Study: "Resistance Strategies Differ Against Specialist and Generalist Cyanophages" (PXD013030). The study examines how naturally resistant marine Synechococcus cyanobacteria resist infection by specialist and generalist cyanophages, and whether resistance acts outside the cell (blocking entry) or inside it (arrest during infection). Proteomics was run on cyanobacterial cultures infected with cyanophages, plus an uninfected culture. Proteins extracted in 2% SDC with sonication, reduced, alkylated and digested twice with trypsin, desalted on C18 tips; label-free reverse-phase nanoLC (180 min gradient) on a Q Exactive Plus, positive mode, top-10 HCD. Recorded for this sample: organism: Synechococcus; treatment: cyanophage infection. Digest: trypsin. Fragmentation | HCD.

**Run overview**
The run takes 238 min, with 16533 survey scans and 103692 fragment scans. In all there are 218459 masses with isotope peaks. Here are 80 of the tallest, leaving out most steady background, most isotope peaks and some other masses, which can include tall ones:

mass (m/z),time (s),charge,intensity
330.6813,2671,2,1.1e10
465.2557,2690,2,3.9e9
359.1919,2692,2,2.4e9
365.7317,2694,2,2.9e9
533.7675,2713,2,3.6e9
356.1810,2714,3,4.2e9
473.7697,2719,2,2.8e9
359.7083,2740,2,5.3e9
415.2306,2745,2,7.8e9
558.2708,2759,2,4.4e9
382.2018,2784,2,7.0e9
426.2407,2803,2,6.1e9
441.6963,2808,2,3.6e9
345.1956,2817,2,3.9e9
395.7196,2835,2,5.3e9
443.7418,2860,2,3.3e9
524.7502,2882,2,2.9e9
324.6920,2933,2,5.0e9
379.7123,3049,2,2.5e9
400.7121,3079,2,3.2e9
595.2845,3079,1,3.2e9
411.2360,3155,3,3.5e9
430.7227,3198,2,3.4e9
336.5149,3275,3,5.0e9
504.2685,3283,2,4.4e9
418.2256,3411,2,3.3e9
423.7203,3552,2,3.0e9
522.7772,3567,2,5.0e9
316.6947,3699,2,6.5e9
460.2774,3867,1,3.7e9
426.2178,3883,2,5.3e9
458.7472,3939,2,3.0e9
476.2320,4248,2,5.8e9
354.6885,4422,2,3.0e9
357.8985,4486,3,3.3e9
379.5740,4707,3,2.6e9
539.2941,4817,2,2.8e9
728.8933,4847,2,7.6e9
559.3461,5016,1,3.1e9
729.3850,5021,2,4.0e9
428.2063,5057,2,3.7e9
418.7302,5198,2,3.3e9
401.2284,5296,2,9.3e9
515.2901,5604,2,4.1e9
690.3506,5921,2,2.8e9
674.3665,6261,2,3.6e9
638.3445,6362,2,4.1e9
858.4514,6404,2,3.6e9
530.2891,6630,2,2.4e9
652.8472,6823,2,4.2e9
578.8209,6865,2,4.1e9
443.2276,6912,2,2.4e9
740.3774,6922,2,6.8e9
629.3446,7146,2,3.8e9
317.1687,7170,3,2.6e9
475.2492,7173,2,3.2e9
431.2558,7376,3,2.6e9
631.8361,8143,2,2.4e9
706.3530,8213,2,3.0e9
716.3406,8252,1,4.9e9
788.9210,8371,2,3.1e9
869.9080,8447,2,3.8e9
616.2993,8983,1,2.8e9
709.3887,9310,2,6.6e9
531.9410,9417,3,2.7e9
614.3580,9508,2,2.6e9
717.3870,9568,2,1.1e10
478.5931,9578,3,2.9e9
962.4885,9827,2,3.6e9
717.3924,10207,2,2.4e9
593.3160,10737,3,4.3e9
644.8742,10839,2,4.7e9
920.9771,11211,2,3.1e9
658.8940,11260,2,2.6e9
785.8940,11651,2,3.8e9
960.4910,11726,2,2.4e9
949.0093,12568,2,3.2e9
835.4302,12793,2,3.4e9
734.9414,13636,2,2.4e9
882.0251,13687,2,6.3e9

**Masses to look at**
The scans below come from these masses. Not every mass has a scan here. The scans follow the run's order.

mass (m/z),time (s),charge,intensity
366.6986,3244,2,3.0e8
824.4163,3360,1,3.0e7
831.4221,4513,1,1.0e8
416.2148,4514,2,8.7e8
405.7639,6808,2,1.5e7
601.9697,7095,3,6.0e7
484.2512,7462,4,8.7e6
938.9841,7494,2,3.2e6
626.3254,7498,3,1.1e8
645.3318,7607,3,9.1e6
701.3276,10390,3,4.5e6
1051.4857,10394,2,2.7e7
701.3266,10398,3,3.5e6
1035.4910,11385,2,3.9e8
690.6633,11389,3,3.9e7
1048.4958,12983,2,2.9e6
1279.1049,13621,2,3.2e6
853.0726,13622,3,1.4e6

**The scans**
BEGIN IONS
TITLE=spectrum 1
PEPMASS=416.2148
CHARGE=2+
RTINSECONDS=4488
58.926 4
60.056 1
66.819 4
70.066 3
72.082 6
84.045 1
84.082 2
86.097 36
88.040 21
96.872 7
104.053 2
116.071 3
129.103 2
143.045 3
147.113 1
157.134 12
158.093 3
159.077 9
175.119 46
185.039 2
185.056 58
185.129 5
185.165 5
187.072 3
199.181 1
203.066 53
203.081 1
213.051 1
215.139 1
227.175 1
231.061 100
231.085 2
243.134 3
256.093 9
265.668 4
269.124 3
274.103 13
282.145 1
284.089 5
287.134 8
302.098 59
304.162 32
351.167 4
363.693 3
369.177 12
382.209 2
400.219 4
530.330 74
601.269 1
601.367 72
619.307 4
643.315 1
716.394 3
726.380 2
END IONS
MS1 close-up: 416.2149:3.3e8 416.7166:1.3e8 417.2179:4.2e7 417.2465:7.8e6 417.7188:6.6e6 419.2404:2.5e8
Fragment annotation: y1 (175.12), y2 (304.16), y4 (530.33), y4++ (265.67), y5 (601.37), y6 (716.39), b2 (231.06), b3 (302.10), y1-NH3 (158.09), y2-NH3 (287.13), y3-NH3 (400.22), b2-H2O (213.05), b3-H2O (284.09), a1 (88.04), a2 (203.07), a3 (274.10), internal AL-CO (157.13), internal DA-CO (159.08), internal AL (185.13), internal DA (187.07), internal LI-CO (199.18), internal IE-CO (215.14), internal LI (227.18), internal IE (243.13), E-H2O immonium (84.05), L/I immonium (86.10)
Match: DDALIER
How sure: 0.95

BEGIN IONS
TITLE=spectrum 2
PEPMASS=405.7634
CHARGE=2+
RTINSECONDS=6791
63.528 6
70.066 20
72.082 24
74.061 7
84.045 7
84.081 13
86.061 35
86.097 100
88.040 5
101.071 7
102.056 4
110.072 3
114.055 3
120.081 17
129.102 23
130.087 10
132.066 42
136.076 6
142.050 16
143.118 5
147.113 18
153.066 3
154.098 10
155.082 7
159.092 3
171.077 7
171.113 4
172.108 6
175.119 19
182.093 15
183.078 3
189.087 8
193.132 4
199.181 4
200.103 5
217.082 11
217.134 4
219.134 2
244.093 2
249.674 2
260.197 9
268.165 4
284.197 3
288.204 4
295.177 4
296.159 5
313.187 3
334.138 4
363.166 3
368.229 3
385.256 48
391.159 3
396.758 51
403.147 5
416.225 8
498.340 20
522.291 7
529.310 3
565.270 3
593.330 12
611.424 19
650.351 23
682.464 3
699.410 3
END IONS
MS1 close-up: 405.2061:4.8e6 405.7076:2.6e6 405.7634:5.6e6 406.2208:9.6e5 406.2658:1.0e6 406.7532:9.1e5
Fragment annotation: y1 (175.12), y2 (288.20), y3 (385.26), y4 (498.34), y4++ (249.67), b3 (313.19), y3-NH3 (368.23), b3-H2O (295.18), b3-NH3 (296.16), precursor-H2O++ (396.76), P immonium (70.07), Q-NH3 immonium (84.05), L/I immonium (86.10), Q immonium (101.07)
Match: LAQIPLR
How sure: 0.30
Alternative assignments: AGALLPLR (0.20); AGALPLLR (0.05)
Further peaks fit a co-eluting peptide: IGLLPGSR (2+), giving b2 (171.11), b3 (284.20), y4 (416.23), y5 (529.31), y7 (699.41)

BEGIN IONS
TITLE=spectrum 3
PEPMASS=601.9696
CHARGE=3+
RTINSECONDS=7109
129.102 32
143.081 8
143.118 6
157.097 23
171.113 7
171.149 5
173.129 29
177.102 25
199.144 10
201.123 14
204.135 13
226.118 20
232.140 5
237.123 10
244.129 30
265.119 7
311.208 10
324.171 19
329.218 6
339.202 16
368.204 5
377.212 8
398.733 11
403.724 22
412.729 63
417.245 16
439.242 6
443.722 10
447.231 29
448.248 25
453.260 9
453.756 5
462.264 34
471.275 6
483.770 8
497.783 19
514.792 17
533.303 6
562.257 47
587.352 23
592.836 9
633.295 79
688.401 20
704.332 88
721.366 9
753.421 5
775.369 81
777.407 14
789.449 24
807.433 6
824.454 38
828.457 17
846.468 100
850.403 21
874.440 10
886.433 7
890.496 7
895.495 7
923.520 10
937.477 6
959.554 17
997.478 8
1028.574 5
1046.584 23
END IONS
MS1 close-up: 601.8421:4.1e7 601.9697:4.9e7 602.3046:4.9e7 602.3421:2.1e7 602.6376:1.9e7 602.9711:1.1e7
Fragment annotation: y2 (232.14), y4 (447.23), y5 (562.26), y6 (633.30), y7 (704.33), y8 (775.37), y9 (874.44)
Match: [+42.0106]-M[+15.9949]KTPLTEAVAAADSQGR
How sure: 0.80
Alternative assignments: M[+15.9949]K[+42.0106]TPLTEAVAAADSQGR (0.05)
Further peaks fit a co-eluting peptide: GVSLGTTGIGGVGK (2+), giving b2 (157.10), y2 (204.14), b3 (244.13), y5 (417.25), y7 (587.35), y8 (688.40), y9 (789.45), y10 (846.47), y11 (959.55), y12 (1046.58)

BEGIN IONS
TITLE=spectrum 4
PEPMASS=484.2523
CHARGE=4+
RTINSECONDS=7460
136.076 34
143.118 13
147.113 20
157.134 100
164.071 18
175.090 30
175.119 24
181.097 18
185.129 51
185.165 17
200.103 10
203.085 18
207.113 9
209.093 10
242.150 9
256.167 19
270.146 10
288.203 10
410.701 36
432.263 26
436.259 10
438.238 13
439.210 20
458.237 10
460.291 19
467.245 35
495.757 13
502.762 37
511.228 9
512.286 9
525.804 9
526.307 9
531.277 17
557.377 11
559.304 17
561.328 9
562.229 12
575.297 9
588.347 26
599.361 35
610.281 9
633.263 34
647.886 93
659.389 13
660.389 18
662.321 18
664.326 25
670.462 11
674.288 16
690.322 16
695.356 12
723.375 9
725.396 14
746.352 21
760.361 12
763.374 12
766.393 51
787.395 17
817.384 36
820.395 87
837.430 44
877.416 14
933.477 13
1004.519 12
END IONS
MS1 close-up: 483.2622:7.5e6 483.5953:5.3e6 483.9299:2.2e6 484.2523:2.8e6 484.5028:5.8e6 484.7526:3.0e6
Fragment annotation: y1 (147.11), y4 (438.24), y5 (575.30), y6 (662.32), y7 (763.37), y8 (820.40), y8++ (410.70), y9 (933.48), y9++ (467.25), y10 (1004.52), y10++ (502.76), y11++ (559.30), b4 (562.23), b5 (633.26), b6 (746.35), b7 (817.38), y9-H2O++ (458.24), b2-NH3 (270.15), internal AIG (242.15), internal ALA (256.17), Y immonium (136.08)
Match: [+57.0215]-TKC[+57.0215]DALAIAIGTSHGAYK
How sure: 0.40
Alternative assignments: TK[+57.0215]C[+57.0215]DALAIAIGTSHGAYK (0.30)

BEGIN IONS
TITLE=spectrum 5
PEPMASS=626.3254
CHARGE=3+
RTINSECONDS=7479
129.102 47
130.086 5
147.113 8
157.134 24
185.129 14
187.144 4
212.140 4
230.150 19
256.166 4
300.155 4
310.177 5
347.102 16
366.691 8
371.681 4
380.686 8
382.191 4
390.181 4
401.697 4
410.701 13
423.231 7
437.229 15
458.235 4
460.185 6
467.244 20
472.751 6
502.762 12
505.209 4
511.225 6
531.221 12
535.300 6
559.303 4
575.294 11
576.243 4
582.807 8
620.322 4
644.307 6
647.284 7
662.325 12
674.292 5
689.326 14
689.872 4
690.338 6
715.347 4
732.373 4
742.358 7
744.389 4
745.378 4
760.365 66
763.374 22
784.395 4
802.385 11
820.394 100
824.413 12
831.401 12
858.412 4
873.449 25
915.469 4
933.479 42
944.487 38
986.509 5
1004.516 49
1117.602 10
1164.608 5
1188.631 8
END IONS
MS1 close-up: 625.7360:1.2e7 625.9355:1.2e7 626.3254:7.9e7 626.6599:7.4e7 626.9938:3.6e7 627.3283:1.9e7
Fragment annotation: y1 (147.11), y2 (310.18), y5 (575.29), y6 (662.33), y7 (763.37), y7++ (382.19), y8 (820.39), y8++ (410.70), y9 (933.48), y9++ (467.24), y10 (1004.52), y10++ (502.76), y11 (1117.60), y11++ (559.30), y12 (1188.63), y16++ (824.41), b2 (230.15), b3 (390.18), b4 (505.21), b5 (576.24), b6 (689.33), b7 (760.37), b7++ (380.69), b8 (873.45), b8++ (437.23), b9 (944.49), b9++ (472.75), b16++ (784.40), y1-H2O (129.10), y1-NH3 (130.09), y8-H2O (802.39), y8-H2O++ (401.70), y9-H2O (915.47), y9-H2O++ (458.24), y10-H2O (986.51), b2-H2O (212.14), b7-H2O (742.36), b7-H2O++ (371.68), a7 (732.37), precursor-H2O+++ (620.32), internal AL-CO (157.13), internal AL (185.13), internal ALA (256.17), internal DAL (300.16), internal C[+57.0215]DA (347.10), internal C[+57.0215]DAL (460.19)
Match: TKC[+57.0215]DALAIAIGTSHGAYK
How sure: 0.99

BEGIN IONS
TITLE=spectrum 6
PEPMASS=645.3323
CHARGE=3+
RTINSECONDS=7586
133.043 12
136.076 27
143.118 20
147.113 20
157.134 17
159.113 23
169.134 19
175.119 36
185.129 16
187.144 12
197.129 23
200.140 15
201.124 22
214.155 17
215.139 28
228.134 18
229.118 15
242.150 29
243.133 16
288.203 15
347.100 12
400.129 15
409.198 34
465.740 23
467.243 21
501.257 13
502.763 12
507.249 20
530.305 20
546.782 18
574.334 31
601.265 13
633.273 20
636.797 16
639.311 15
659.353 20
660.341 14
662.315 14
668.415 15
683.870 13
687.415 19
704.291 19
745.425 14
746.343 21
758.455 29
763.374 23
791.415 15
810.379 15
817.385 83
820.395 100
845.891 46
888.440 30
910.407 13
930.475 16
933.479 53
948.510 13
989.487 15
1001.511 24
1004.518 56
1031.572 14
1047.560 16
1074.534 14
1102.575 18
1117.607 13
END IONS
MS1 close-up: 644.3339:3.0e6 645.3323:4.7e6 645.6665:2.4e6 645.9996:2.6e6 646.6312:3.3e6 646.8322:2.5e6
Fragment annotation: y1 (147.11), y7 (763.37), y8 (820.40), y9 (933.48), y9++ (467.24), y10 (1004.52), y10++ (502.76), y11 (1117.61), b7 (817.39), b7++ (409.20), b8 (930.48), b8++ (465.74), b9 (1001.51), b9++ (501.26), internal AIG (242.15), internal C[+57.0215]DA (347.10), C(cam) immonium (133.04), Y immonium (136.08)
Match: TK[+57.0215]C[+57.0215]DALAIAIGTSHGAYK
How sure: 0.40
Alternative assignments: [+57.0215]-TKC[+57.0215]DALAIAIGTSHGAYK (0.15); TKC[+57.0215]D[+57.0215]ALAIAIGTSHGAYK (0.10)

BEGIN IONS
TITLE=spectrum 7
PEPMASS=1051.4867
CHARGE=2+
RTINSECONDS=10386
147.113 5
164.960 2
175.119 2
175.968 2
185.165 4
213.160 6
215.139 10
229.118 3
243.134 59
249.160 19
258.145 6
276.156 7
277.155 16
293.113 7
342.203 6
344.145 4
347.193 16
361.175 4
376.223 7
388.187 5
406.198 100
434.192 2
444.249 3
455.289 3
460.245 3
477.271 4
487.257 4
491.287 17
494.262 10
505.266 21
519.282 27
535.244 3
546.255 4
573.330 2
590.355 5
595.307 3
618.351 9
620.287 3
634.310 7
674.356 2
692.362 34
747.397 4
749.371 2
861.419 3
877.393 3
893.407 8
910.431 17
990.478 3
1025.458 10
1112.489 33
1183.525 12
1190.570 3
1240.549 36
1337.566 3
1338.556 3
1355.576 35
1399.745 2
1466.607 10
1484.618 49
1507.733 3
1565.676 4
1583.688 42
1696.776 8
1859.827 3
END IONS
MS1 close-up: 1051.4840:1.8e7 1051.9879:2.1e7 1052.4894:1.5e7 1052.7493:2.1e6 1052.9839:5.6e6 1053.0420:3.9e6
Fragment annotation: y1 (147.11), y2 (276.16), y3 (347.19), y4 (494.26), y5 (595.31), y6 (692.36), y7 (910.43), y8 (1025.46), y9 (1112.49), y10 (1183.53), y11 (1240.55), y12 (1355.58), y13 (1484.62), y14 (1583.69), y15 (1696.78), y16 (1859.83), b2 (243.13), b3 (406.20), b4 (519.28), b5 (618.35), b6 (747.40), b9 (990.48), y2-H2O (258.15), y6-H2O (674.36), y7-NH3 (893.41), y12-H2O (1337.57), y12-NH3 (1338.56), y13-H2O (1466.61), y14-H2O (1565.68), b3-H2O (388.19), a2 (215.14), a4 (491.29), a5 (590.36), internal IV-CO (185.17), internal IV (213.16), internal VE (229.12), internal YI-CO (249.16), internal YI (277.16), internal EY (293.11), internal IVE (342.20), internal VED (344.15), internal YIV (376.22), internal EYIV (505.27), internal PTFAE (546.26)
Match: IEYIVEDGASDW[+31.9898]PTFAEK
How sure: 0.90

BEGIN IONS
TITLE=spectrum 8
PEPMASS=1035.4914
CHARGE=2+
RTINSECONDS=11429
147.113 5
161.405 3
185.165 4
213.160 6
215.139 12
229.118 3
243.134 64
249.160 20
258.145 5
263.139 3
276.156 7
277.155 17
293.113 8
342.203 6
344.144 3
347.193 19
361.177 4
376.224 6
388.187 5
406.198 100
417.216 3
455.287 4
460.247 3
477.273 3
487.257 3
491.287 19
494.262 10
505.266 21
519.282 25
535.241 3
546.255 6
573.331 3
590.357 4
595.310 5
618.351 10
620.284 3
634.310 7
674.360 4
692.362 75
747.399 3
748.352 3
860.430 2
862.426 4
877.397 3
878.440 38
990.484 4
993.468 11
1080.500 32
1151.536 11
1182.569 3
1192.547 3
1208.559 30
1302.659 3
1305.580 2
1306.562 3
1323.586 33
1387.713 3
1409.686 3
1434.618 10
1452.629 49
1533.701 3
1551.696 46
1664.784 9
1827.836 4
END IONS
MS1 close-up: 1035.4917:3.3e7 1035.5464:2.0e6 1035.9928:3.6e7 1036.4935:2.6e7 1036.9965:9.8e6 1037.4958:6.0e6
Against scan 7, this peptide measures about 31.99 Da lighter. Recurring here: that scan's b6, b9, y1, y2, y3, y4, y5 and y6. Shifted by that mass: scan 7's y7 to 878.44, y8 to 993.47, y9 to 1080.50, y10 to 1151.54, y11 to 1208.56.
Fragment annotation: y1 (147.11), y2 (276.16), y3 (347.19), y4 (494.26), y5 (595.31), y6 (692.36), y7 (878.44), y8 (993.47), y9 (1080.50), y10 (1151.54), y11 (1208.56), y12 (1323.59), y13 (1452.63), y14 (1551.70), y15 (1664.78), y16 (1827.84), b2 (243.13), b3 (406.20), b4 (519.28), b5 (618.35), b6 (747.40), b7 (862.43), b9 (990.48), b11 (1192.55), y2-H2O (258.15), y7-H2O (860.43), y12-H2O (1305.58), y12-NH3 (1306.56), y13-H2O (1434.62), b3-H2O (388.19), a2 (215.14), a4 (491.29), a5 (590.36), internal IV-CO (185.17), internal IV (213.16), internal VE (229.12), internal YI-CO (249.16), internal YI (277.16), internal EY (293.11), internal IVE (342.20), internal VED (344.14), internal YIV (376.22), internal PTFA (417.22), internal EYIV (505.27), internal PTFAE (546.26)
Match: IEYIVEDGASDWPTFAEK
How sure: 0.99

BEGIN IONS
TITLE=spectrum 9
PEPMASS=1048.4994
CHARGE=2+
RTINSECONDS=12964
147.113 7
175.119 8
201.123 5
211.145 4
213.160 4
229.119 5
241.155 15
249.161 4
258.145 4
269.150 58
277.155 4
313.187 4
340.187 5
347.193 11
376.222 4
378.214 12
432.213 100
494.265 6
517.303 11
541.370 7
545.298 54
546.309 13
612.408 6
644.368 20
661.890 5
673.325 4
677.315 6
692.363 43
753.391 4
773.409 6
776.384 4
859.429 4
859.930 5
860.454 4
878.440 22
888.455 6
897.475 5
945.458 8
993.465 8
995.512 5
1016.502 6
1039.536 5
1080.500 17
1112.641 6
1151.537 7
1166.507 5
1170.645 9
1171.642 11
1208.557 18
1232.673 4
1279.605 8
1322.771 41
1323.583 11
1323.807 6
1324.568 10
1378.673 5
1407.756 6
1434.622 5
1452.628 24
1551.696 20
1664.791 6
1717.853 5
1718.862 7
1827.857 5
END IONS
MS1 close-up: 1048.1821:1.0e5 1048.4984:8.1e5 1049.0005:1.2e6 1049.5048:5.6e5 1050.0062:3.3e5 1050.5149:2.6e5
Against scan 8, the neutral mass is about 26.02 Da heavier. Shared peaks include that scan's y9, y10, y11, y12, y13, y14, y15 and y16. Shifted by that mass: scan 8's b2 to 269.15, b3 to 432.21, b4 to 545.30, b5 to 644.37, b6 to 773.41.
Fragment annotation: y1 (147.11), y3 (347.19), y4 (494.27), y6 (692.36), y7 (878.44), y8 (993.47), y9 (1080.50), y10 (1151.54), y11 (1208.56), y12 (1323.58), y13 (1452.63), y14 (1551.70), y15 (1664.79), y16 (1827.86), b2 (269.15), b3 (432.21), b4 (545.30), b5 (644.37), b6 (773.41), b8 (945.46), b9 (1016.50), y2-H2O (258.15), y13-H2O (1434.62), a2 (241.16), a4 (517.30), internal VE-CO (201.12), internal IV (213.16), internal VE (229.12), internal YI-CO (249.16), internal YI (277.16), internal YIV (376.22)
Match: [+26.0157]-IEYIVEDGASDWPTFAEK
How sure: 0.90

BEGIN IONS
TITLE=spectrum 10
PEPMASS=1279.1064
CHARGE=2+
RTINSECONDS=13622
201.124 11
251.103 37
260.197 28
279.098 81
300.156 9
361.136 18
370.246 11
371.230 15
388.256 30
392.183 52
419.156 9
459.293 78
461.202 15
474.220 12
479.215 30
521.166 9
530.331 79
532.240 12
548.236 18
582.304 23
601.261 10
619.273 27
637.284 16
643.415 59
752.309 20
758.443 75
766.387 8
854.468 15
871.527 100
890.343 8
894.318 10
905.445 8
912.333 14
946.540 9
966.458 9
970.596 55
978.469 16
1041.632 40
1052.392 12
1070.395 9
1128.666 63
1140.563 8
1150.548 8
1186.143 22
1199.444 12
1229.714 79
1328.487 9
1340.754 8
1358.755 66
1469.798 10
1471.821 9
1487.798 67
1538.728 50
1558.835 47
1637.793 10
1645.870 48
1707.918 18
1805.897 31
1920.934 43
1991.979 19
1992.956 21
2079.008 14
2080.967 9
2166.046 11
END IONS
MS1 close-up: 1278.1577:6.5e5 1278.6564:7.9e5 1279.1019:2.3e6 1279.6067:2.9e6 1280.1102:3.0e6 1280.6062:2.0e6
Fragment annotation: y2 (260.20), y3 (388.26), y4 (459.29), y5 (530.33), y6 (643.42), y7 (758.44), y8 (871.53), y9 (970.60), y10 (1041.63), y11 (1128.67), y12 (1229.71), y13 (1358.76), y14 (1487.80), y15 (1558.84), y16 (1645.87), y17 (1805.90), y18 (1920.93), y19 (1991.98), y20 (2079.01), y21 (2166.05), b2 (279.10), b3 (392.18), b4 (479.22), b6 (637.28), b7 (752.31), b11 (1199.44), b12 (1328.49), y3-H2O (370.25), y3-NH3 (371.23), y13-H2O (1340.75), y14-H2O (1469.80), b4-H2O (461.20), b5-H2O (548.24), b6-H2O (619.27), b10-H2O (1052.39), a2 (251.10), internal LS (201.12), internal DLA (300.16), internal SSAD (361.14)
Match: DYLSSADC[+57.0215]SAEETSAVLDLAAQLK
How sure: 0.99

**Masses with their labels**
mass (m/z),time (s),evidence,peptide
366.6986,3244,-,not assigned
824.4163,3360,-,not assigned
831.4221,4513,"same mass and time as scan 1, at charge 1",DDALIER
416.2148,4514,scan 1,DDALIER
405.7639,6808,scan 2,LAQIPLR (only a guess)
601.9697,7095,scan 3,[+42.0106]-M[+15.9949]KTPLTEAVAAADSQGR (site uncertain)
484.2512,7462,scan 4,[+57.0215]-TKC[+57.0215]DALAIAIGTSHGAYK (only a guess)
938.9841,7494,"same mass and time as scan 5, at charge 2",TKC[+57.0215]DALAIAIGTSHGAYK
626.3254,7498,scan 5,TKC[+57.0215]DALAIAIGTSHGAYK
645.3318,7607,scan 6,TK[+57.0215]C[+57.0215]DALAIAIGTSHGAYK (only a guess)
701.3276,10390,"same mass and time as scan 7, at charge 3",IEYIVEDGASDW[+31.9898]PTFAEK
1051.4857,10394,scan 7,IEYIVEDGASDW[+31.9898]PTFAEK
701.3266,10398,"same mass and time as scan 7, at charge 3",IEYIVEDGASDW[+31.9898]PTFAEK
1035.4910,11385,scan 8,IEYIVEDGASDWPTFAEK
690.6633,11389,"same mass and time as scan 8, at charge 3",IEYIVEDGASDWPTFAEK
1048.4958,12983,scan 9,[+26.0157]-IEYIVEDGASDWPTFAEK
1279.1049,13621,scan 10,DYLSSADC[+57.0215]SAEETSAVLDLAAQLK
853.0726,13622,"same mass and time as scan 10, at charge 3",DYLSSADC[+57.0215]SAEETSAVLDLAAQLK